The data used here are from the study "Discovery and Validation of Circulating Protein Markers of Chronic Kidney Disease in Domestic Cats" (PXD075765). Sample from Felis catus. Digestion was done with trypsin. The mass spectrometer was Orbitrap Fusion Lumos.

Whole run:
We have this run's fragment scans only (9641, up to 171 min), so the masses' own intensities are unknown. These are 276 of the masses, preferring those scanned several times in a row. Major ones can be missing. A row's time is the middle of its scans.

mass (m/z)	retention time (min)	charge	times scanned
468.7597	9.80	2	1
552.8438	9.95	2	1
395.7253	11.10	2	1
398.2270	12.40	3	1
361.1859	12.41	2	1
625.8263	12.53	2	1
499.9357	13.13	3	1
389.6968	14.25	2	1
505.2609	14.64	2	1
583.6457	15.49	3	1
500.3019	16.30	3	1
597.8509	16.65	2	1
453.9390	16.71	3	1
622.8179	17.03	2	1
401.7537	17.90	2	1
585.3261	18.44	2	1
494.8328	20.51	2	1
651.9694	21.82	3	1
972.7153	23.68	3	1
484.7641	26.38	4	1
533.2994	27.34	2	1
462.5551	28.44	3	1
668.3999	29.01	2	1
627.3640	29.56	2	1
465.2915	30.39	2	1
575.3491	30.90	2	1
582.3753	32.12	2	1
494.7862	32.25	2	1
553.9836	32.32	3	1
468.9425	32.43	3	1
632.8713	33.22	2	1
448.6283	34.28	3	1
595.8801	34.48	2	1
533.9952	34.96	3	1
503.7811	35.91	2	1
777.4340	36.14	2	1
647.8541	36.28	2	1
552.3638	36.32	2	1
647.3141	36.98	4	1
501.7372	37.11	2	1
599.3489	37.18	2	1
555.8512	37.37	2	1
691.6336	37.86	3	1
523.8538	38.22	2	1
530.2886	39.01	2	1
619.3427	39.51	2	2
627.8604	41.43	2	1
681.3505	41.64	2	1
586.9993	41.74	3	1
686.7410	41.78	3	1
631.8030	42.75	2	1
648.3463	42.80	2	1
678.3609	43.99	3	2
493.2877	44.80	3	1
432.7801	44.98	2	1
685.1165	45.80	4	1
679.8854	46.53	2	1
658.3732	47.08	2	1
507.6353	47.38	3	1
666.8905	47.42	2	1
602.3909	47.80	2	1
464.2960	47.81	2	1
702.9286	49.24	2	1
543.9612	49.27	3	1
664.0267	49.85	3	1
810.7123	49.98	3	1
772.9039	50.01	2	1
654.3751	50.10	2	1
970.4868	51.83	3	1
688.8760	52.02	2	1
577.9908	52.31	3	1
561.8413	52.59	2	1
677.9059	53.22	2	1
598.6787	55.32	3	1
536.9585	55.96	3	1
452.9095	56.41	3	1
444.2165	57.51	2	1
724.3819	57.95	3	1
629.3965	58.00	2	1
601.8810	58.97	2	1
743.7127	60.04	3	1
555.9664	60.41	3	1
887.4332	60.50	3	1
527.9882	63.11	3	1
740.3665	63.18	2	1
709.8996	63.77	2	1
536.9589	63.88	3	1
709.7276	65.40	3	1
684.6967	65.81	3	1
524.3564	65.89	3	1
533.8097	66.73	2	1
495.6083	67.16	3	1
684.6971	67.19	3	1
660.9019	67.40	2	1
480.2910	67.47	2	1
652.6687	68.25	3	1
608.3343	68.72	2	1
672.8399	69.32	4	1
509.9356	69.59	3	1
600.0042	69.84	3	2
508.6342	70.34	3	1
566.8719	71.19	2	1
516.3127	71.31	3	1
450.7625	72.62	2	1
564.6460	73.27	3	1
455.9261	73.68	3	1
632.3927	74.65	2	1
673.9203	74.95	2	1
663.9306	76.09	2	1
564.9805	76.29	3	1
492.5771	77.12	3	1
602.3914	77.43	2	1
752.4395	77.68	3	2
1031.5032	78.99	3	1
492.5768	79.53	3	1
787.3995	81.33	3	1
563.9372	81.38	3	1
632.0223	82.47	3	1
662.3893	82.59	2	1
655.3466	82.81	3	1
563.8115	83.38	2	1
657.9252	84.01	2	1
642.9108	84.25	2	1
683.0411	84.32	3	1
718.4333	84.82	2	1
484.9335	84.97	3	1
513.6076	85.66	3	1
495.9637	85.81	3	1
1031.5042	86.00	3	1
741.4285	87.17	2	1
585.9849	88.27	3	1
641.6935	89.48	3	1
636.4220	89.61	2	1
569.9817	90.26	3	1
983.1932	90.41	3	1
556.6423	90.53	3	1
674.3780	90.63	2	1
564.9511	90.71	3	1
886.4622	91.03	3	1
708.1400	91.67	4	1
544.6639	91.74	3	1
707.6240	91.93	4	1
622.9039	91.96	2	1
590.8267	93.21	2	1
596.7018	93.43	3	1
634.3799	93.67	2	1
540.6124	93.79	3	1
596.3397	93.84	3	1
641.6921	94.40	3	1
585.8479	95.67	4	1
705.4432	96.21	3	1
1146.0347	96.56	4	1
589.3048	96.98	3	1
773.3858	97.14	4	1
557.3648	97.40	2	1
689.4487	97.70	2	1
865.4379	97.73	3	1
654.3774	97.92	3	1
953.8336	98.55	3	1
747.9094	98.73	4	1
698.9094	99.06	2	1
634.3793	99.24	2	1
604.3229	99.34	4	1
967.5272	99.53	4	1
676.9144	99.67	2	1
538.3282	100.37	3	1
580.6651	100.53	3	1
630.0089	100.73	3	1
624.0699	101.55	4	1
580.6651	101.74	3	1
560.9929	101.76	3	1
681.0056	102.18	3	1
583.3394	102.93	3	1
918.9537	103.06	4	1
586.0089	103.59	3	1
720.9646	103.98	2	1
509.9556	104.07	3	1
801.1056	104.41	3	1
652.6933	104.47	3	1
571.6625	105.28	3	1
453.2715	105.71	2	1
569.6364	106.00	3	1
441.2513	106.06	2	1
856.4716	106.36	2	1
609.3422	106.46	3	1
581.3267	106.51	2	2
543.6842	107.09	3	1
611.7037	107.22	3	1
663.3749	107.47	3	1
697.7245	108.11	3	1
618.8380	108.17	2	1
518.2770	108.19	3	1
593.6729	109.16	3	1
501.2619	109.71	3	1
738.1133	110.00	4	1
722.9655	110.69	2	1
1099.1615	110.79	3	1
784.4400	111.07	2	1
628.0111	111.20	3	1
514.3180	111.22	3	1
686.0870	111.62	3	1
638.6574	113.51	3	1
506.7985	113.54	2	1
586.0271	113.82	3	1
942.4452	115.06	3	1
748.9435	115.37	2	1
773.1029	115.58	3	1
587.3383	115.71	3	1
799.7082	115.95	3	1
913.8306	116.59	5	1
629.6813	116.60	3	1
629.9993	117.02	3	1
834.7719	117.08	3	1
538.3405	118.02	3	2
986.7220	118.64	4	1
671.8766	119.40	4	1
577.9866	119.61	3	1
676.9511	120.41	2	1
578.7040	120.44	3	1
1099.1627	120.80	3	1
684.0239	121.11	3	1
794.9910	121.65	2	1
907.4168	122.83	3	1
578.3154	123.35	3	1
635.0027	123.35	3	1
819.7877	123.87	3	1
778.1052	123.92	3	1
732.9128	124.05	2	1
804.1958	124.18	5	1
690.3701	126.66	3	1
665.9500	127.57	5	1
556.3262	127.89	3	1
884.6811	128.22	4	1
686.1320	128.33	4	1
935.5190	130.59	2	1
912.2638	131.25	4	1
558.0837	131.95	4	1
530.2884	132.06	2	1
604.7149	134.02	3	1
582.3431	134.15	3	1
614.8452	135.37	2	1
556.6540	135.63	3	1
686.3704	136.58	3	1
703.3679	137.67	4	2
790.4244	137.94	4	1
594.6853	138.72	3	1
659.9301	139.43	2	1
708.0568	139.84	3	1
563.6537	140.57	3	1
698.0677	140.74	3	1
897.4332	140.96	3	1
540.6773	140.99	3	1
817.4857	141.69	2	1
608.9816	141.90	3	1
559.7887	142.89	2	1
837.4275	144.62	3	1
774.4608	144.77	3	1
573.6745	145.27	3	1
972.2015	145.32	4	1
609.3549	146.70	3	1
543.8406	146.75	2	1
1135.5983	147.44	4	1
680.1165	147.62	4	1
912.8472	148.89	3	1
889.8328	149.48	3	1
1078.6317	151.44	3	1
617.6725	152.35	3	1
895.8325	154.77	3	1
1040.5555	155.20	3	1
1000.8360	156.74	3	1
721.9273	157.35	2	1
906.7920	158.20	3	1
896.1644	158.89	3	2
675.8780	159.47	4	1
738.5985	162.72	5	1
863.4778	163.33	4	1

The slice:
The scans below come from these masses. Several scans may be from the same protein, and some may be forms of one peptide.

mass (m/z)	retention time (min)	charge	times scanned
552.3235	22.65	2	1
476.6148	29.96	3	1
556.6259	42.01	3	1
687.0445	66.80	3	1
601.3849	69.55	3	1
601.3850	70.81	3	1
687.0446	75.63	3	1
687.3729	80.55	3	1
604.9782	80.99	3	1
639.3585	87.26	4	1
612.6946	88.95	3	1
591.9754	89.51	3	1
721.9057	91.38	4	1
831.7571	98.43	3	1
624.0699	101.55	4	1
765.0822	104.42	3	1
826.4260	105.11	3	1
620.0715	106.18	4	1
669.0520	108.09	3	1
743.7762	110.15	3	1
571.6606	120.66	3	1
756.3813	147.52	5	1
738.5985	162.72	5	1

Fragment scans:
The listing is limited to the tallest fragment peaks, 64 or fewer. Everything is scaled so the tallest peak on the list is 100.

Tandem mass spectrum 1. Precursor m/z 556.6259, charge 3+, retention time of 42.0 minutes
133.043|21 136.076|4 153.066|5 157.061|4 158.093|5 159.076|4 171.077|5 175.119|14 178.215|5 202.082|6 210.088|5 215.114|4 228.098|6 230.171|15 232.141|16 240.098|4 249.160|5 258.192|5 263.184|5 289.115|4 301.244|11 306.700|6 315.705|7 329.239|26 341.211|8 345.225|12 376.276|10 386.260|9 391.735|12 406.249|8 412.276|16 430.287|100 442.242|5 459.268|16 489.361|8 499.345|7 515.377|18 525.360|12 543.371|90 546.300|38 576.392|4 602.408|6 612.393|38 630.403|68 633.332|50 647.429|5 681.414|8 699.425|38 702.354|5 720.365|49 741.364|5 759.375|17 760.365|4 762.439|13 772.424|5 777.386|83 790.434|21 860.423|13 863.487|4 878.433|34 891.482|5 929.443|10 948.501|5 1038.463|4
Hits:
  (tmt)-VTISC(cam)TGSSSNIGR | secure, 99%
Ions assigned: 175.119 is y(1) | 232.141 is y(2) | 345.225 is y(3) | 459.268 is y(4) | 546.300 is y(5) | 633.332 is y(6) | 720.365 is y(7) | 777.386 is y(8) | 878.433 is y(9) | 1038.463 is y(10) | 329.239 is b(1) | 430.287 is b(2) | 543.371 is b(3) | 630.403 is b(4) | 790.434 is b(5) | 891.482 is b(6) | 948.501 is b(7) | 158.093 is y(1)-NH3 | 215.114 is y(2)-NH3 | 442.242 is y(4)-NH3 | 702.354 is y(7)-H2O | 759.375 is y(8)-H2O | 760.365 is y(8)-NH3 | 860.423 is y(9)-H2O | 412.276 is b(2)-H2O | 525.360 is b(3)-H2O | 612.393 is b(4)-H2O | 772.424 is b(5)-H2O | 301.244 is a(1) | 515.377 is a(3) | 602.408 is a(4) | 762.439 is a(5) | 863.487 is a(6) | 159.076 is int(TG) | 202.082 is int(SN) | 289.115 is int(SSN) | 133.043 is imm C(cam) | 230.171 is intact tag

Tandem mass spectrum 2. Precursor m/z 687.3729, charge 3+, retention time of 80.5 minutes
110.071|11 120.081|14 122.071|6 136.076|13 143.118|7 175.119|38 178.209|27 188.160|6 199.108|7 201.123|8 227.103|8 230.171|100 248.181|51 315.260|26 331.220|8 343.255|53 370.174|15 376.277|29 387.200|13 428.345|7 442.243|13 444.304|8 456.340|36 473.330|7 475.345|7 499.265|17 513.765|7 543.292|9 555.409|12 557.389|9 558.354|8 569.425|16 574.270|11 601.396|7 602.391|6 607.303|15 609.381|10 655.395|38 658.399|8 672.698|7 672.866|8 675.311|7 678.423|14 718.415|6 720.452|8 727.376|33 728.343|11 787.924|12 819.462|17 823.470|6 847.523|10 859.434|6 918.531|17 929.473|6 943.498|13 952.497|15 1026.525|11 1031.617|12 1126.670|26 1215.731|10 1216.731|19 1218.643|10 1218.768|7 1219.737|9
Hits:
  (tmt)-LLIYDNTN(deam)RPSGVPDR | favoured, 70%
  (tmt)-LLIYDN(deam)TNRPSGVPDR | outside chance, 25%
These differ only in where the modification sits.
Ions assigned for the first candidate: 175.119 is y(1) | 387.200 is y(3) | 543.292 is y(5) | 727.376 is y(7) | 442.243 is y(8)++ | 607.303 is y(11)++ | 859.434 is y(15)++ | 343.255 is b(1) | 456.340 is b(2) | 569.425 is b(3) | 847.523 is b(5) | 787.924 is b(12)++ | 943.498 is b(15)++ | 370.174 is y(3)-NH3 | 315.260 is a(1) | 428.345 is a(2) | 136.076 is imm Y | 230.171 is intact tag

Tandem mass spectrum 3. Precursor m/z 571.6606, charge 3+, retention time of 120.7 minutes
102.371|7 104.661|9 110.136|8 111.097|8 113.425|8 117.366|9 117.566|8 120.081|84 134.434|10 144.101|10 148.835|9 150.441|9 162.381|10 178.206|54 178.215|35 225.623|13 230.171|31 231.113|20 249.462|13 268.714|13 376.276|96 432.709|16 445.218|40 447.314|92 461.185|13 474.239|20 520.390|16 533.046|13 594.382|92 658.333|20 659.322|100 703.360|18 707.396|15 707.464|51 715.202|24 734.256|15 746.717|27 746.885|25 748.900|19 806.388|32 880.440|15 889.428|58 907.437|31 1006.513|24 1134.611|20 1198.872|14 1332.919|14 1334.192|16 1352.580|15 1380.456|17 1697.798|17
Hits:
  (tmt)-Q(deam)DGQFTVLFAK(tmt) | secure, 98%
Ions assigned: 376.276 is y(1) | 447.314 is y(2) | 594.382 is y(3) | 707.464 is y(4) | 474.239 is b(2) | 659.322 is b(4) | 806.388 is b(5) | 907.437 is b(6) | 1006.513 is b(7) | 889.428 is b(6)-H2O | 120.081 is imm F | 230.171 is intact tag

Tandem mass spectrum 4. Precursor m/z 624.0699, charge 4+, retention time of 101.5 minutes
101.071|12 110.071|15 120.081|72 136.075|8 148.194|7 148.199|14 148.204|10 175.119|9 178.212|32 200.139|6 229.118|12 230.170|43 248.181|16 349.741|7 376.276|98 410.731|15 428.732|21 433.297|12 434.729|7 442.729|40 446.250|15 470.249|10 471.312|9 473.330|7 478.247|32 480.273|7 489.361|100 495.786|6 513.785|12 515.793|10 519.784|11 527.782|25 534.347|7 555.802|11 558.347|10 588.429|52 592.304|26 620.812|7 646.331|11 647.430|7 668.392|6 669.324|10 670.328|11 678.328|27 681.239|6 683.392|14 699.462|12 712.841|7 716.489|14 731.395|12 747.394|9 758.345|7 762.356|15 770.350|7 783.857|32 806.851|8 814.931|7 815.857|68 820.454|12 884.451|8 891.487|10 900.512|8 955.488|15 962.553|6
Hits:
  (tmt)-QLM(ox)EHAVEGDC(cam)DFQVLK(tmt) | secure, 98%
Ions assigned: 376.276 is y(1) | 489.361 is y(2) | 588.429 is y(3) | 716.489 is y(4) | 471.312 is b(2) | 747.394 is b(4) | 884.451 is b(5) | 442.729 is b(5)++ | 955.488 is b(6) | 478.247 is b(6)++ | 527.782 is b(7)++ | 592.304 is b(8)++ | 620.812 is b(9)++ | 678.328 is b(10)++ | 758.345 is b(11)++ | 815.857 is b(12)++ | 699.462 is y(4)-NH3 | 683.392 is b(4)-CH4SO | 820.454 is b(5)-CH4SO | 891.487 is b(6)-CH4SO | 669.324 is b(10)-H2O++ | 806.851 is b(12)-H2O++ | 229.118 is int(VE) | 101.071 is imm Q | 110.071 is imm H | 120.081 is imm F | 230.170 is intact tag

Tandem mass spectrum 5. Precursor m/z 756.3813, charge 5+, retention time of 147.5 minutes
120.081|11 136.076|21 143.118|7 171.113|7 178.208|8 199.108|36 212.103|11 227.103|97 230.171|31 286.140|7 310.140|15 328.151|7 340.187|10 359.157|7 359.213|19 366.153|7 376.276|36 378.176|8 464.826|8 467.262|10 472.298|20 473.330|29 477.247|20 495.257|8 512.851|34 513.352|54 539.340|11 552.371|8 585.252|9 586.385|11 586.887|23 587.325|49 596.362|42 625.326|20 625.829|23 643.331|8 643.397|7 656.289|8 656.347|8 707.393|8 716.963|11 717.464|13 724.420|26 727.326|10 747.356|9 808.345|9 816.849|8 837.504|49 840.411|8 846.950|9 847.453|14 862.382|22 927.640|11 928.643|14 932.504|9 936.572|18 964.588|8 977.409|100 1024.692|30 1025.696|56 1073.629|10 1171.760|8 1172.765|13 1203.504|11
Hits:
  (tmt)-ELDC(cam)DDPETEQAALVAVDYINNHVLQGYK(tmt) | secure, 99%
Ions assigned: 376.276 is y(1) | 539.340 is y(2) | 596.362 is y(3) | 724.420 is y(4) | 837.504 is y(5) | 936.572 is y(6) | 1073.629 is y(7) | 846.950 is y(12)++ | 359.213 is b(1) | 472.298 is b(2) | 587.325 is b(3) | 747.356 is b(4) | 862.382 is b(5) | 977.409 is b(6) | 1203.504 is b(8) | 707.393 is y(4)-NH3 | 286.140 is int(AVD) | 310.140 is int(PET-H2O) | 328.151 is int(PET) | 359.157 is int(TEQ) | 366.153 is int(NNH) | 585.252 is int(PETEQ) | 656.289 is int(PETEQA) | 136.076 is imm Y | 230.171 is intact tag | 847.453 is y(12)++ isotope

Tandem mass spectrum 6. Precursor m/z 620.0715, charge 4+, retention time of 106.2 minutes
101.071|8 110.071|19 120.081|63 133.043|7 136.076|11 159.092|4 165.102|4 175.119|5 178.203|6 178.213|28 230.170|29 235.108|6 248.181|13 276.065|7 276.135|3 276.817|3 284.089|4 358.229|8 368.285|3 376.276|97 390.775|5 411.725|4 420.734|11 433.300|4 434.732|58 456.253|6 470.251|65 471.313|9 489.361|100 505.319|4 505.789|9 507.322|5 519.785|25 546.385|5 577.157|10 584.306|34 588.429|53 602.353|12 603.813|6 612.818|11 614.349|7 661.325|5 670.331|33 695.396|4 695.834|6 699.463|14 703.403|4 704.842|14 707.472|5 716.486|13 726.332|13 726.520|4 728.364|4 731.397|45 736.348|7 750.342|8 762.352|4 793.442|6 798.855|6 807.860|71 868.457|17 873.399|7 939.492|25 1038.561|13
Relative to scan 4, this peptide measures about 15.99 Da lighter. The peaks in common include that scan's b(2), y(1), y(2), y(3) and y(4). Moved by the same mass, divided by the ion's charge: that scan's b(4) to 731.397, b(5) to 868.457, b(5)++ to 434.732, b(6) to 939.492, b(6)++ to 470.251.
Hits:
  (tmt)-QLMEHAVEGDC(cam)DFQVLK(tmt) | secure, 99%
Ions assigned: 376.276 is y(1) | 489.361 is y(2) | 588.429 is y(3) | 716.486 is y(4) | 358.229 is b(1) | 471.313 is b(2) | 602.353 is b(3) | 731.397 is b(4) | 868.457 is b(5) | 434.732 is b(5)++ | 939.492 is b(6) | 470.251 is b(6)++ | 1038.561 is b(7) | 519.785 is b(7)++ | 584.306 is b(8)++ | 612.818 is b(9)++ | 670.331 is b(10)++ | 750.342 is b(11)++ | 807.860 is b(12)++ | 699.463 is y(4)-NH3 | 603.813 is b(9)-H2O++ | 661.325 is b(10)-H2O++ | 798.855 is b(12)-H2O++ | 703.403 is a(4) | 276.065 is int(DC(cam)) | 276.135 is int(FQ) | 101.071 is imm Q | 110.071 is imm H | 120.081 is imm F | 133.043 is imm C(cam) | 230.170 is intact tag

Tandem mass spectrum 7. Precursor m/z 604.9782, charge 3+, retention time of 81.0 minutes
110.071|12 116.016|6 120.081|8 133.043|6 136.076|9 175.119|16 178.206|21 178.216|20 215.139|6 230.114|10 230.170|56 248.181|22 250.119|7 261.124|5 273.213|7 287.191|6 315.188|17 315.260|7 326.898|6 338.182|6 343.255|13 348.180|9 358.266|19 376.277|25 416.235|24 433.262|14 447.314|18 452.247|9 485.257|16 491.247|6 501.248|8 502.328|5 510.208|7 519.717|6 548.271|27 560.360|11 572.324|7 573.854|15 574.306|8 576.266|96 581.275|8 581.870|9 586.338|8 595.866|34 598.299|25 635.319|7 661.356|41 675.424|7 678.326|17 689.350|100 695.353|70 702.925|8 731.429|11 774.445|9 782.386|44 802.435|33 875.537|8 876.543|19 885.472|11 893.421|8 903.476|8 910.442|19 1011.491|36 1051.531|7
Hits:
  (tmt)-GEC(cam)LITQSPPYYR | secure, 99%
Ions assigned: 175.119 is y(1) | 338.182 is y(2) | 501.248 is y(3) | 598.299 is y(4) | 695.353 is y(5) | 348.180 is y(5)++ | 782.386 is y(6) | 910.442 is y(7) | 1011.491 is y(8) | 287.191 is b(1) | 416.235 is b(2) | 576.266 is b(3) | 689.350 is b(4) | 802.435 is b(5) | 903.476 is b(6) | 581.275 is y(4)-NH3 | 678.326 is y(5)-NH3 | 893.421 is y(7)-NH3 | 885.472 is b(6)-H2O | 548.271 is a(3) | 661.356 is a(4) | 774.445 is a(5) | 215.139 is int(IT) | 230.114 is int(TQ) | 261.124 is int(PY) | 133.043 is imm C(cam) | 136.076 is imm Y | 230.170 is intact tag

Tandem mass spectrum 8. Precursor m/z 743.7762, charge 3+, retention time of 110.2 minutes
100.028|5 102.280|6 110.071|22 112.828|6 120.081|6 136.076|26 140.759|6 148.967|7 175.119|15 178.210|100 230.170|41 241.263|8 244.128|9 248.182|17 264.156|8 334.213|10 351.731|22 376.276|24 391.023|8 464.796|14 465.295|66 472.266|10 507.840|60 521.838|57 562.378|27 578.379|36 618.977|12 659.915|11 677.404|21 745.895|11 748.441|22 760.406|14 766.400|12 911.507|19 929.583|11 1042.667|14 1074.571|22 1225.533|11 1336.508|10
Hits: unknown

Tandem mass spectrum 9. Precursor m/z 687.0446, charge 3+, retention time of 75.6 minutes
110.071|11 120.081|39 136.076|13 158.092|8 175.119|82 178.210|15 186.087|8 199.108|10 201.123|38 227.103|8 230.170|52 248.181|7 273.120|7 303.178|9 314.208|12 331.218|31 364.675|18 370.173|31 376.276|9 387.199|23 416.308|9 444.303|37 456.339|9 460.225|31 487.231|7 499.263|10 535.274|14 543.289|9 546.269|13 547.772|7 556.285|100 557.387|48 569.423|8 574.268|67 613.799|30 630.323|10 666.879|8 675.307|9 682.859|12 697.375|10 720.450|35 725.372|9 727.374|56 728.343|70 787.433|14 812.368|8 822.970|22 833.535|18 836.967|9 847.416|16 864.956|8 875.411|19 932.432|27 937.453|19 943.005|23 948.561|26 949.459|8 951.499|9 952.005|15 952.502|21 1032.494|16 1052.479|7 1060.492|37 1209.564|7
Hits:
  (tmt)-LLIYDNTNRPSGVPDR | secure, 98%
Ions assigned: 175.119 is y(1) | 387.199 is y(3) | 543.289 is y(5) | 630.323 is y(6) | 727.374 is y(7) | 499.263 is y(9)++ | 456.339 is b(2) | 569.423 is b(3) | 666.879 is b(9)++ | 787.433 is b(12)++ | 836.967 is b(13)++ | 943.005 is b(15)++ | 158.092 is y(1)-NH3 | 273.120 is y(2)-NH3 | 370.173 is y(3)-NH3 | 136.076 is imm Y | 230.170 is intact tag

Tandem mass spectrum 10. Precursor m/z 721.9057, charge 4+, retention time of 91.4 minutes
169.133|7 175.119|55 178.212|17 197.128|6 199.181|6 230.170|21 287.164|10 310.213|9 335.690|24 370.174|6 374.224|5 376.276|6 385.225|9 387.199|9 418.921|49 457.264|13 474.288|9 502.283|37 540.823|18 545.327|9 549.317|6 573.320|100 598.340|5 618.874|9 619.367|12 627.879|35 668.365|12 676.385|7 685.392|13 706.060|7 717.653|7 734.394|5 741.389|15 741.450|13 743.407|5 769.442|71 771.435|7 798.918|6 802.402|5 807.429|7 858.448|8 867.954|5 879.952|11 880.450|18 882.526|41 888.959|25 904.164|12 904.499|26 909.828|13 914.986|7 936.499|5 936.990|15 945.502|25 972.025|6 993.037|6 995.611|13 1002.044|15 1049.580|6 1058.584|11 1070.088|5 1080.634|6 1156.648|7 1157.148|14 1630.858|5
Hits:
  (tmt)-SGQAPVLIIYEDN(deam)K(tmt)RPSGIPDR | secure, 99%
Ions assigned: 175.119 is y(1) | 387.199 is y(3) | 741.389 is y(7) | 627.879 is y(9)++ | 418.921 is y(9)+++ | 685.392 is y(10)++ | 457.264 is y(10)+++ | 807.429 is y(12)++ | 888.959 is y(13)++ | 945.502 is y(14)++ | 1002.044 is y(15)++ | 668.365 is y(15)+++ | 1058.584 is y(16)++ | 706.060 is y(16)+++ | 1156.648 is y(18)++ | 771.435 is y(18)+++ | 374.224 is b(2) | 502.283 is b(3) | 573.320 is b(4) | 769.442 is b(6) | 882.526 is b(7) | 995.611 is b(8) | 1630.858 is b(13) | 904.164 is b(21)+++ | 370.174 is y(3)-NH3 | 618.874 is y(9)-H2O++ | 619.367 is y(9)-NH3++ | 676.385 is y(10)-H2O++ | 734.394 is y(11)-NH3++ | 798.918 is y(12)-NH3++ | 879.952 is y(13)-H2O++ | 936.499 is y(14)-H2O++ | 936.990 is y(14)-NH3++ | 993.037 is y(15)-H2O++ | 1049.580 is y(16)-H2O++ | 474.288 is a(3) | 545.327 is a(4) | 741.450 is a(6) | 717.653 is precursor-NH3++++ | 169.133 is int(PV-CO) | 197.128 is int(PV) | 310.213 is int(PVL) | 230.170 is intact tag | 880.450 is y(13)-H2O++ isotope | 904.499 is b(21)+++ isotope | 1157.148 is y(18)++ isotope

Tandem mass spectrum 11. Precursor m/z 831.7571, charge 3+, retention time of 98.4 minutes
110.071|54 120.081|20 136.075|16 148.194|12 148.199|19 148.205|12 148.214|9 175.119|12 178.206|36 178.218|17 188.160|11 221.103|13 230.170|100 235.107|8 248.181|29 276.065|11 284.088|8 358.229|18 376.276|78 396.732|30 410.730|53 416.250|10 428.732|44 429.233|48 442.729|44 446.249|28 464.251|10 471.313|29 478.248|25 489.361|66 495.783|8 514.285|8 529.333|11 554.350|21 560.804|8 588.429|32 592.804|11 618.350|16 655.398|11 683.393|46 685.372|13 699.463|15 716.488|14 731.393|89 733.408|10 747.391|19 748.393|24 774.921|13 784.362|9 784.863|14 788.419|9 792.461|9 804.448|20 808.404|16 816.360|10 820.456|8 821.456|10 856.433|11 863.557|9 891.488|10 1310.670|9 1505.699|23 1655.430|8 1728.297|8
The same neutral mass as scan 4, in a different charge state, but 3 min earlier. The peaks in common include that scan's b(2), b(4), b(5)++, b(6)++, y(1), y(2), y(3) and y(4).
Hits:
  (tmt)-QLM(ox)EHAVEGDC(cam)DFQVLK(tmt) | secure, 99%
Ions assigned: 376.276 is y(1) | 489.361 is y(2) | 588.429 is y(3) | 716.488 is y(4) | 863.557 is y(5) | 1310.670 is y(9) | 358.229 is b(1) | 471.313 is b(2) | 618.350 is b(3) | 747.391 is b(4) | 442.729 is b(5)++ | 478.248 is b(6)++ | 699.463 is y(4)-NH3 | 560.804 is y(7)-H2O++ | 554.350 is b(3)-CH4SO | 683.393 is b(4)-CH4SO | 820.456 is b(5)-CH4SO | 891.488 is b(6)-CH4SO | 110.071 is imm H | 120.081 is imm F | 230.170 is intact tag

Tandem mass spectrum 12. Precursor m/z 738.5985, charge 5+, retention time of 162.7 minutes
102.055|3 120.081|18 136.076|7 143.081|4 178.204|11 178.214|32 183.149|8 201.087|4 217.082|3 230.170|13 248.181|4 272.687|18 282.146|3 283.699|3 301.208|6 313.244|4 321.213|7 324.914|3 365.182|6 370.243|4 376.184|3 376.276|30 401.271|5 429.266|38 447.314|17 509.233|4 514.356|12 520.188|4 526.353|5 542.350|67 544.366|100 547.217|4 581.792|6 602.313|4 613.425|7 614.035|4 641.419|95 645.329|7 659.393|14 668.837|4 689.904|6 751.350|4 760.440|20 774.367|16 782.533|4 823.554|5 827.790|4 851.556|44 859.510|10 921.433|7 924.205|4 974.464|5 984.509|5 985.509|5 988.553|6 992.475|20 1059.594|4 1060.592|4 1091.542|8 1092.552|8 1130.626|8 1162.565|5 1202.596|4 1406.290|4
Hits:
  (tmt)-AQLVPLPPSTYVEFAVAATDC(cam)VAAEVTDPAK(tmt) | probable, 90%
Ions assigned: 376.276 is y(1) | 447.314 is y(2) | 544.366 is y(3) | 272.687 is y(3)++ | 659.393 is y(4) | 760.440 is y(5) | 859.510 is y(6) | 988.553 is y(7) | 1059.594 is y(8) | 1130.626 is y(9) | 301.208 is b(1) | 429.266 is b(2) | 542.350 is b(3) | 641.419 is b(4) | 851.556 is b(6) | 526.353 is y(3)-H2O | 401.271 is a(2) | 514.356 is a(3) | 613.425 is a(4) | 143.081 is int(AA) | 201.087 is int(AE) | 217.082 is int(TD) | 282.146 is int(PPS) | 376.184 is int(VEF) | 645.329 is int(PPSTYV) | 102.055 is imm E | 120.081 is imm F | 136.076 is imm Y | 230.170 is intact tag | 1060.592 is y(8) isotope

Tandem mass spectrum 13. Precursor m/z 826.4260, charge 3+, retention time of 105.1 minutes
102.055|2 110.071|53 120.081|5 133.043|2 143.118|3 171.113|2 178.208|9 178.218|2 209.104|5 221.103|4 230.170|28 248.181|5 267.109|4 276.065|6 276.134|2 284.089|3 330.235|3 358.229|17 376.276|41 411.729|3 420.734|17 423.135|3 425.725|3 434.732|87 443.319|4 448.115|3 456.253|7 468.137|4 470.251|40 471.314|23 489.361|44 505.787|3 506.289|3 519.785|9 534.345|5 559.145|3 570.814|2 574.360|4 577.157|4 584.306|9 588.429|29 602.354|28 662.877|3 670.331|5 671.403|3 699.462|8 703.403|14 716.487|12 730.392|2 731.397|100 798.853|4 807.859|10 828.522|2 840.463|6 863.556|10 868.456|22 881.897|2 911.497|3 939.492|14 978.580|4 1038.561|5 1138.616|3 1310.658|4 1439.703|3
The same neutral mass as scan 6, at another charge. The peaks in common include scan 6's b(7)++, b(8)++, b(10)++, b(12)++, y(1), y(2), y(3) and y(4).
Hits:
  (tmt)-QLMEHAVEGDC(cam)DFQVLK(tmt) | secure, 99%
Ions assigned: 376.276 is y(1) | 489.361 is y(2) | 588.429 is y(3) | 716.487 is y(4) | 863.556 is y(5) | 978.580 is y(6) | 1138.616 is y(7) | 1310.658 is y(9) | 1439.703 is y(10) | 358.229 is b(1) | 471.314 is b(2) | 602.354 is b(3) | 731.397 is b(4) | 868.456 is b(5) | 434.732 is b(5)++ | 939.492 is b(6) | 470.251 is b(6)++ | 1038.561 is b(7) | 519.785 is b(7)++ | 584.306 is b(8)++ | 670.331 is b(10)++ | 807.859 is b(12)++ | 699.462 is y(4)-NH3 | 425.725 is b(5)-H2O++ | 798.853 is b(12)-H2O++ | 330.235 is a(1) | 443.319 is a(2) | 574.360 is a(3) | 703.403 is a(4) | 840.463 is a(5) | 911.497 is a(6) | 143.118 is int(AV-CO) | 171.113 is int(AV) | 209.104 is int(HA) | 267.109 is int(EH) | 276.065 is int(DC(cam)) | 276.134 is int(FQ) | 423.135 is int(C(cam)DF) | 448.115 is int(GDC(cam)D) | 102.055 is imm E | 110.071 is imm H | 120.081 is imm F | 133.043 is imm C(cam) | 230.170 is intact tag

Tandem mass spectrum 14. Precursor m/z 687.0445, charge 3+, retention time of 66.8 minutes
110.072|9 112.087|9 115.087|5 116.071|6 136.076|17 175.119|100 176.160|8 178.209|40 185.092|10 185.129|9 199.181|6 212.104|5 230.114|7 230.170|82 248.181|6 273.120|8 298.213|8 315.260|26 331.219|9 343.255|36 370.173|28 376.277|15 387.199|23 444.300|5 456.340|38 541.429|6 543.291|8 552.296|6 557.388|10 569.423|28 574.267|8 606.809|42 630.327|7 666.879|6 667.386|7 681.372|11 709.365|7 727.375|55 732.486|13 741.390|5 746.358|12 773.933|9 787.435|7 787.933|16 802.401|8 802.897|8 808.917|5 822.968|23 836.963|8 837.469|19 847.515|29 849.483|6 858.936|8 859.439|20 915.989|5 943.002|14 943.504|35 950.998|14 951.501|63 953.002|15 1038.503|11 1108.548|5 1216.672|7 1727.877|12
Same precursor as scan 9, but 9 min earlier. Shared peaks include that scan's b(12)++, b(13)++, b(15)++, y(1), y(3), y(5), y(6) and y(7).
Hits:
  (tmt)-LLIYDNTNRPSGVPDR | secure, 99%
Ions assigned: 175.119 is y(1) | 387.199 is y(3) | 543.291 is y(5) | 630.327 is y(6) | 727.375 is y(7) | 606.809 is y(11)++ | 802.401 is y(14)++ | 858.936 is y(15)++ | 343.255 is b(1) | 456.340 is b(2) | 569.423 is b(3) | 732.486 is b(4) | 847.515 is b(5) | 666.879 is b(9)++ | 787.435 is b(12)++ | 836.963 is b(13)++ | 943.002 is b(15)++ | 273.120 is y(2)-NH3 | 370.173 is y(3)-NH3 | 709.365 is y(7)-H2O | 315.260 is a(1) | 541.429 is a(3) | 681.372 is precursor-NH3+++ | 185.092 is int(PS) | 112.087 is imm R-NH3 | 136.076 is imm Y | 230.170 is intact tag | 667.386 is b(9)++ isotope | 802.897 is y(14)++ isotope

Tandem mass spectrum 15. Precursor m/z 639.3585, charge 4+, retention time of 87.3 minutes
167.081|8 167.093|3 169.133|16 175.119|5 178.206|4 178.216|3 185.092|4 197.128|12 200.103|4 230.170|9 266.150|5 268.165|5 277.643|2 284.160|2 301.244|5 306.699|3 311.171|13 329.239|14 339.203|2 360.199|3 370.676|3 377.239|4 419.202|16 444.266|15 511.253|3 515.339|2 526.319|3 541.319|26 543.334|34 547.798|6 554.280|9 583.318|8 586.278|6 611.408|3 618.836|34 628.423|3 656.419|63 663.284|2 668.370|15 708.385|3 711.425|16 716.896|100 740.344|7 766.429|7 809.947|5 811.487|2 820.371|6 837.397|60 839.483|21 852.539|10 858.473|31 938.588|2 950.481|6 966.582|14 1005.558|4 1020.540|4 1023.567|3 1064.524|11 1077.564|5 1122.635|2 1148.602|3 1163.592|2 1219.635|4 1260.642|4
Hits:
  (tmt)-VPN(deam)VAQPSVPVAAGPVVRPC(cam)PGR | probable, 95%
Ions assigned: 175.119 is y(1) | 586.278 is y(5) | 547.798 is y(10)++ | 583.318 is y(11)++ | 618.836 is y(12)++ | 668.370 is y(13)++ | 716.896 is y(14)++ | 766.429 is y(15)++ | 809.947 is y(16)++ | 858.473 is y(17)++ | 329.239 is b(1) | 541.319 is b(3) | 711.425 is b(5) | 839.483 is b(6) | 1023.567 is b(8) | 1122.635 is b(9) | 1020.540 is y(9)-NH3 | 1077.564 is y(10)-NH3 | 1148.602 is y(11)-NH3 | 1219.635 is y(12)-NH3 | 708.385 is y(14)-NH3++ | 1005.558 is b(8)-H2O | 301.244 is a(1) | 811.487 is a(6) | 167.081 is int(PS-H2O) | 169.133 is int(VP-CO) | 185.092 is int(PS) | 197.128 is int(VP) | 200.103 is int(AQ) | 266.150 is int(PSV-H2O) | 268.165 is int(PVA) | 284.160 is int(PSV) | 339.203 is int(PVAA) | 511.253 is int(PN(deam)VAQ) | 230.170 is intact tag

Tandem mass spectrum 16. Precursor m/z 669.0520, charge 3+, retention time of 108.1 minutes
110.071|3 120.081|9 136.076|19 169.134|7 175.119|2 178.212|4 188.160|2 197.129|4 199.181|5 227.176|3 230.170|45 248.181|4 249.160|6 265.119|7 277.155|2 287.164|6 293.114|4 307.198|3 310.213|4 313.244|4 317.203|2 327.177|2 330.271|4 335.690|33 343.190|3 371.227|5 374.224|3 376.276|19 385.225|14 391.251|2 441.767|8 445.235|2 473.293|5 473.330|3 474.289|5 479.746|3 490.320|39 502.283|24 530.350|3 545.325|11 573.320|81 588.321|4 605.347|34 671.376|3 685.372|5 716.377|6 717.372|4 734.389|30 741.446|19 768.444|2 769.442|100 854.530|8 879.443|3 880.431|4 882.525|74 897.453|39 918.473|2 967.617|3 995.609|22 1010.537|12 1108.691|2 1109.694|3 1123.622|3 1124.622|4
Compared with scan 10, this peptide measures about 879.46 Da lighter. The peaks in common include scan 10's b(2), b(3), b(4), b(6), b(7) and b(8).
Hits:
  (tmt)-SGQAPVLIIYEDNK(tmt) | secure, 99%
Ions assigned: 376.276 is y(1) | 490.320 is y(2) | 605.347 is y(3) | 734.389 is y(4) | 897.453 is y(5) | 1010.537 is y(6) | 1123.622 is y(7) | 317.203 is b(1) | 374.224 is b(2) | 502.283 is b(3) | 573.320 is b(4) | 769.442 is b(6) | 882.525 is b(7) | 995.609 is b(8) | 1108.691 is b(9) | 473.293 is y(2)-NH3 | 588.321 is y(3)-NH3 | 716.377 is y(4)-H2O | 879.443 is y(5)-H2O | 880.431 is y(5)-NH3 | 474.289 is a(3) | 545.325 is a(4) | 741.446 is a(6) | 854.530 is a(7) | 967.617 is a(8) | 169.134 is int(PV-CO) | 197.129 is int(PV) | 199.181 is int(LI-CO) | 227.176 is int(LI) | 249.160 is int(IY-CO) | 265.119 is int(YE-CO) | 277.155 is int(IY) | 293.114 is int(YE) | 310.213 is int(PVL) | 136.076 is imm Y | 230.170 is intact tag | 1124.622 is y(7) isotope

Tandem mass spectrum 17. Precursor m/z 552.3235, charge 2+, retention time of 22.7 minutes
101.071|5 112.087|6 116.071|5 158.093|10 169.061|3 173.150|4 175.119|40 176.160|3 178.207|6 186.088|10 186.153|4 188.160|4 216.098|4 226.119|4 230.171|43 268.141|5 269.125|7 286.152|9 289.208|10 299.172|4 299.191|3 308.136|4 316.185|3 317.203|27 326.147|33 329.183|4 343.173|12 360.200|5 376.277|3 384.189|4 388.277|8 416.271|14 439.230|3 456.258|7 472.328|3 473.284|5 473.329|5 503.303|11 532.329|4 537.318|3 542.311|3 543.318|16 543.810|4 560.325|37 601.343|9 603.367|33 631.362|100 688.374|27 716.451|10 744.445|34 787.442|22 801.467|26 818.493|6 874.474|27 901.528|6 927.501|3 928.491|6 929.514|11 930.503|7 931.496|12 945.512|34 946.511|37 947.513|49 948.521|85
Hits:
  (tmt)-SVSGALGQR | secure, 99%
Ions assigned: 175.119 is y(1) | 360.200 is y(3) | 473.284 is y(4) | 601.343 is y(6) | 688.374 is y(7) | 787.442 is y(8) | 317.203 is b(1) | 416.271 is b(2) | 503.303 is b(3) | 560.325 is b(4) | 631.362 is b(5) | 744.445 is b(6) | 801.467 is b(7) | 158.093 is y(1)-NH3 | 286.152 is y(2)-NH3 | 343.173 is y(3)-NH3 | 456.258 is y(4)-NH3 | 542.311 is b(4)-H2O | 289.208 is a(1) | 388.277 is a(2) | 532.329 is a(4) | 603.367 is a(5) | 716.451 is a(6) | 543.318 is precursor-H2O++ | 543.810 is precursor-NH3++ | 186.088 is int(GQ) | 216.098 is int(SGA) | 299.172 is int(LGQ) | 329.183 is int(SGAL) | 101.071 is imm Q | 112.087 is imm R-NH3 | 230.171 is intact tag

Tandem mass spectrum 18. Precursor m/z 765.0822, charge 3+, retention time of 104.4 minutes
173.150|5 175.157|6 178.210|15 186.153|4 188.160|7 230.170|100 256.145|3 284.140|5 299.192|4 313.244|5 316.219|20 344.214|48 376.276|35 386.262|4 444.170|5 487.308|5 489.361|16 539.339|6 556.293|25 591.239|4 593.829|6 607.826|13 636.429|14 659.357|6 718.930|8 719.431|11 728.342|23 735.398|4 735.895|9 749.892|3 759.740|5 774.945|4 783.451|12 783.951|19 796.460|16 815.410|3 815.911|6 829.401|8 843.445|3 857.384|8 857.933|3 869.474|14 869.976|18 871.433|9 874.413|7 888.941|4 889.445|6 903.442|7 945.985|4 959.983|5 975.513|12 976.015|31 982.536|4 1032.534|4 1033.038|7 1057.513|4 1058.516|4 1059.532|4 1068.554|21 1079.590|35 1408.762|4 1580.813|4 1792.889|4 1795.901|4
Hits:
  (tmt)-NPDGDEK(tmt)PWC(cam)FIK(tmt) | secure, 99%
Ions assigned: 376.276 is y(1) | 489.361 is y(2) | 636.429 is y(3) | 796.460 is y(4) | 982.536 is y(5) | 1079.590 is y(6) | 718.930 is y(7)++ | 783.451 is y(8)++ | 869.474 is y(10)++ | 975.513 is y(12)++ | 344.214 is b(1) | 556.293 is b(3) | 728.342 is b(5) | 857.384 is b(6) | 607.826 is b(7)++ | 829.401 is b(10)++ | 774.945 is y(8)-NH3++ | 316.219 is a(1) | 256.145 is int(PW-CO) | 284.140 is int(PW) | 444.170 is int(PWC(cam)) | 487.308 is int(EK(tmt)) | 591.239 is int(PWC(cam)F) | 659.357 is int(GDEK(tmt)) | 871.433 is int(PDGDEK(tmt)) | 230.170 is intact tag | 719.431 is y(7)++ isotope | 783.951 is y(8)++ isotope | 869.976 is y(10)++ isotope

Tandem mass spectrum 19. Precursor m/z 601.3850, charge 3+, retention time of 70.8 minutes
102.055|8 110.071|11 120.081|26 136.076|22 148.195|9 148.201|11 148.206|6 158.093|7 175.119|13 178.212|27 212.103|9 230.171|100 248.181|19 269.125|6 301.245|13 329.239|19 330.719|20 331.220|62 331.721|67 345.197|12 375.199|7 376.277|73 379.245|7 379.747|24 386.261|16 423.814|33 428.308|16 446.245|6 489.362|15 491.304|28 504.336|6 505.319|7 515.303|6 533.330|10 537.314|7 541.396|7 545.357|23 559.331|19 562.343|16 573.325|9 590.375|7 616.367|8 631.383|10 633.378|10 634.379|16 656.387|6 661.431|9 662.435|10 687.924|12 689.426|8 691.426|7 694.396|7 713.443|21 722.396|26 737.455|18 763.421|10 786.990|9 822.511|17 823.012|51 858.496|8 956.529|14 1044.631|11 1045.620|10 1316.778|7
Hits:
  (tmt)-VVLGDQDLK(tmt)K(tmt) | secure, 98%
Ions assigned: 376.277 is y(1) | 423.814 is y(3)++ | 545.357 is y(5)++ | 631.383 is y(7)++ | 687.924 is y(8)++ | 737.455 is y(9)++ | 329.239 is b(1) | 428.308 is b(2) | 541.396 is b(3) | 713.443 is b(5) | 956.529 is b(7) | 301.245 is a(1) | 230.171 is intact tag

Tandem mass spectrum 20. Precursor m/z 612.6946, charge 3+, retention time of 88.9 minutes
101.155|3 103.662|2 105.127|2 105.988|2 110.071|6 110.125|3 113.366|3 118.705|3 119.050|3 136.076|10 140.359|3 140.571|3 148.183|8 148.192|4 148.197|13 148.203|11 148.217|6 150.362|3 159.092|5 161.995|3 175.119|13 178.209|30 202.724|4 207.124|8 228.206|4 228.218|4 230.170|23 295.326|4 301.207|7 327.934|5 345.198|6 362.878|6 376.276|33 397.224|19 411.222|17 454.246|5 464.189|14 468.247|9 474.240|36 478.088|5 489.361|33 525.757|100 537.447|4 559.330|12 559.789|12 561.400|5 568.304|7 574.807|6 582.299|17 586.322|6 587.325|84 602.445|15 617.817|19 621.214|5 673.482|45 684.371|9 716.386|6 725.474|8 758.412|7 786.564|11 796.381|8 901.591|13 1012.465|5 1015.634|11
Hits:
  (tmt)-DEIPHNDIALLK(tmt) | secure, 99%
Ions assigned: 376.276 is y(1) | 489.361 is y(2) | 602.445 is y(3) | 673.482 is y(4) | 786.564 is y(5) | 901.591 is y(6) | 1015.634 is y(7) | 345.198 is b(1) | 474.240 is b(2) | 587.325 is b(3) | 684.371 is b(4) | 411.222 is b(5)++ | 468.247 is b(6)++ | 525.757 is b(7)++ | 582.299 is b(8)++ | 617.817 is b(9)++ | 559.330 is a(3) | 464.189 is int(PHND) | 110.071 is imm H | 230.170 is intact tag

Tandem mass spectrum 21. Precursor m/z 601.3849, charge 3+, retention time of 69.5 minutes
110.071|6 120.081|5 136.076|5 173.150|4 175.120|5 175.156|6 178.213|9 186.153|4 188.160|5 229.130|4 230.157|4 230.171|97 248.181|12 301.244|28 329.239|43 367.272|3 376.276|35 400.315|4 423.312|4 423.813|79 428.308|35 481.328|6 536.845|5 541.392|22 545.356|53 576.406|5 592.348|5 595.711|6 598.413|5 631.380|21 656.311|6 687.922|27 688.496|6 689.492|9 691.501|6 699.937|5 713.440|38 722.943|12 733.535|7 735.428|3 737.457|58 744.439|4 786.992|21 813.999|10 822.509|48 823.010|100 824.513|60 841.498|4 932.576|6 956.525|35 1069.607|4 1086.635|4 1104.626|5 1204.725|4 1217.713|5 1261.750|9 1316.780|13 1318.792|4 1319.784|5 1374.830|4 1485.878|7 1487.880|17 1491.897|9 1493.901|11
The same precursor as scan 19. Shared peaks include scan 19's b(5), b(7), y(1), y(3)++, y(5)++, y(7)++, y(8)++ and y(9)++.
Hits:
  (tmt)-VVLGDQDLK(tmt)K(tmt) | secure, 99%
Ions assigned: 376.276 is y(1) | 733.535 is y(2) | 367.272 is y(2)++ | 423.813 is y(3)++ | 481.328 is y(4)++ | 545.356 is y(5)++ | 1204.725 is y(6) | 1261.750 is y(7) | 631.380 is y(7)++ | 1374.830 is y(8) | 687.922 is y(8)++ | 737.457 is y(9)++ | 329.239 is b(1) | 428.308 is b(2) | 541.392 is b(3) | 598.413 is b(4) | 713.440 is b(5) | 841.498 is b(6) | 956.525 is b(7) | 1069.607 is b(8) | 536.845 is y(5)-NH3++ | 301.244 is a(1) | 400.315 is a(2) | 595.711 is precursor-NH3+++ | 230.171 is intact tag

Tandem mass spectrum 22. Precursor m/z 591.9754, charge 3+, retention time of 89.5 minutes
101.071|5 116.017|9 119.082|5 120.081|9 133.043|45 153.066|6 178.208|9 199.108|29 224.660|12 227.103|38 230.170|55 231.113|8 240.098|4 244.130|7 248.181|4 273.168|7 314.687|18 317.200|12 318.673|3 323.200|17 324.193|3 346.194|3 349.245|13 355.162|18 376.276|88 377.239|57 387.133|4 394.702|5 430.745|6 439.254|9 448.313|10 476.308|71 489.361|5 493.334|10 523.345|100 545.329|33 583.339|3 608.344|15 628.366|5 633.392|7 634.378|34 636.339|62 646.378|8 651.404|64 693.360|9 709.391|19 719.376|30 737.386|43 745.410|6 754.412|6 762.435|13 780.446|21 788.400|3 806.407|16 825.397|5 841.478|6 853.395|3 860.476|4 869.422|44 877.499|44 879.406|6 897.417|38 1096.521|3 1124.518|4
Hits:
  (tmt)-FVC(cam)TC(cam)PEQFK(tmt) | secure, 99%
Ions assigned: 376.276 is y(1) | 523.345 is y(2) | 651.404 is y(3) | 780.446 is y(4) | 877.499 is y(5) | 439.254 is y(5)++ | 377.239 is b(1) | 476.308 is b(2) | 636.339 is b(3) | 737.386 is b(4) | 897.417 is b(5) | 633.392 is y(3)-H2O | 634.378 is y(3)-NH3 | 762.435 is y(4)-H2O | 860.476 is y(5)-NH3 | 430.745 is y(5)-NH3++ | 719.376 is b(4)-H2O | 879.406 is b(5)-H2O | 349.245 is a(1) | 448.313 is a(2) | 608.344 is a(3) | 709.391 is a(4) | 869.422 is a(5) | 199.108 is int(PE-CO) | 227.103 is int(PE) | 355.162 is int(PEQ) | 387.133 is int(C(cam)PE) | 101.071 is imm Q | 120.081 is imm F | 133.043 is imm C(cam) | 230.170 is intact tag

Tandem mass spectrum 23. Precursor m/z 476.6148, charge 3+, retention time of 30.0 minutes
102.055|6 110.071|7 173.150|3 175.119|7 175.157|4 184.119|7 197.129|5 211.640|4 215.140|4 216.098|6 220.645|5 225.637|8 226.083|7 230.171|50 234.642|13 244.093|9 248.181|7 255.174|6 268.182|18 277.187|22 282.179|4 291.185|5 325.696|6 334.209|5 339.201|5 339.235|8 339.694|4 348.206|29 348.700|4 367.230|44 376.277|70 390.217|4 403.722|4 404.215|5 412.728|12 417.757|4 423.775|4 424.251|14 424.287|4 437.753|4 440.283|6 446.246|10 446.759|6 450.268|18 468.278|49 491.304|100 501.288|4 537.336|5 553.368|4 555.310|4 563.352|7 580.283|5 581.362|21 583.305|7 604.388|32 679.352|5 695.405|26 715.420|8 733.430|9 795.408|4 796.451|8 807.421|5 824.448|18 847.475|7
Hits:
  (tmt)-HTLNQ(deam)IDK(tmt) | secure, 99%
Ions assigned: 376.277 is y(1) | 491.304 is y(2) | 604.388 is y(3) | 733.430 is y(4) | 847.475 is y(5) | 367.230 is b(1) | 184.119 is b(1)++ | 468.278 is b(2) | 234.642 is b(2)++ | 581.362 is b(3) | 291.185 is b(3)++ | 695.405 is b(4) | 348.206 is b(4)++ | 824.448 is b(5) | 412.728 is b(5)++ | 715.420 is y(4)-H2O | 450.268 is b(2)-H2O | 225.637 is b(2)-H2O++ | 563.352 is b(3)-H2O | 282.179 is b(3)-H2O++ | 339.201 is b(4)-H2O++ | 339.694 is b(4)-NH3++ | 807.421 is b(5)-NH3 | 403.722 is b(5)-H2O++ | 404.215 is b(5)-NH3++ | 339.235 is a(1) | 440.283 is a(2) | 553.368 is a(3) | 796.451 is a(5) | 197.129 is int(TL-H2O) | 215.140 is int(TL) | 216.098 is int(NQ(deam)-CO) | 244.093 is int(NQ(deam)) | 110.071 is imm H | 230.171 is intact tag

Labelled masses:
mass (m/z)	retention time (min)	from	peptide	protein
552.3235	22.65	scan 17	(tmt)-SVSGALGQR	Ig lambda variable (A0A291NHA5)
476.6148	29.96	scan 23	(tmt)-HTLNQ(deam)IDK(tmt)	AHSG
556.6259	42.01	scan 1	(tmt)-VTISC(cam)TGSSSNIGR	Ig lambda variable (A0A291NHA5)
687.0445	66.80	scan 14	(tmt)-LLIYDNTNRPSGVPDR	Ig lambda variable (A0A291NHA5)
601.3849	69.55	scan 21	(tmt)-VVLGDQDLK(tmt)K(tmt)	HABP2
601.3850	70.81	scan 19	(tmt)-VVLGDQDLK(tmt)K(tmt)	HABP2
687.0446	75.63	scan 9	(tmt)-LLIYDNTNRPSGVPDR	Ig lambda variable (A0A291NHA5)
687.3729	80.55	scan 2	(tmt)-LLIYDNTN(deam)RPSGVPDR (site uncertain)	Ig lambda variable (A0A291NHA5)
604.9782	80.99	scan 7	(tmt)-GEC(cam)LITQSPPYYR	HABP2
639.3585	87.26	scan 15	(tmt)-VPN(deam)VAQPSVPVAAGPVVRPC(cam)PGR	AHSG
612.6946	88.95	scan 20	(tmt)-DEIPHNDIALLK(tmt)	HABP2
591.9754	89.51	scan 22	(tmt)-FVC(cam)TC(cam)PEQFK(tmt)	HABP2
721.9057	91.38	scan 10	(tmt)-SGQAPVLIIYEDN(deam)K(tmt)RPSGIPDR	Ig lambda variable (A0A291NHA8)
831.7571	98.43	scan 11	(tmt)-QLM(ox)EHAVEGDC(cam)DFQVLK(tmt)	AHSG
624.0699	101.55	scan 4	(tmt)-QLM(ox)EHAVEGDC(cam)DFQVLK(tmt)	AHSG
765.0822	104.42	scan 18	(tmt)-NPDGDEK(tmt)PWC(cam)FIK(tmt)	HABP2
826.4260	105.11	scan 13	(tmt)-QLMEHAVEGDC(cam)DFQVLK(tmt)	AHSG
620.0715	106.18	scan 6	(tmt)-QLMEHAVEGDC(cam)DFQVLK(tmt)	AHSG
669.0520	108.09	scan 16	(tmt)-SGQAPVLIIYEDNK(tmt)	Ig lambda variable (A0A291NHA8)
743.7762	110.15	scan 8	not assigned	-
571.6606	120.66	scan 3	(tmt)-Q(deam)DGQFTVLFAK(tmt)	AHSG
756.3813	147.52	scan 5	(tmt)-ELDC(cam)DDPETEQAALVAVDYINNHVLQGYK(tmt)	AHSG
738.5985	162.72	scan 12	(tmt)-AQLVPLPPSTYVEFAVAATDC(cam)VAAEVTDPAK(tmt)	AHSG

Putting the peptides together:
- Scans 1, 2, 9, 14 and 17: 3 peptides of Ig lambda variable (A0A291NHA5). These scans cover residues 28-50 and 67-82 of its 192 residues.
- Scans 3, 4, 5, 6, 11, 12, 13, 15 and 23: 6 peptides of Alpha-2-HS-glycoprotein (AHSG, A0ABI7YYG7). These scans cover residues 29-65, 104-131, 188-218 and 333-355 of its 361 residues.
- Scans 7, 18, 19, 20, 21 and 22: 5 peptides of Hyaluronan binding protein 2 (HABP2, A0ABI7W268). These scans cover residues 121-133, 172-181, 246-258, 369-378 and 401-412 of its 556 residues.
- Scans 10 and 16: 2 peptides of Ig lambda variable (A0A291NHA8). These scans cover residues 58-79 of its 186 residues.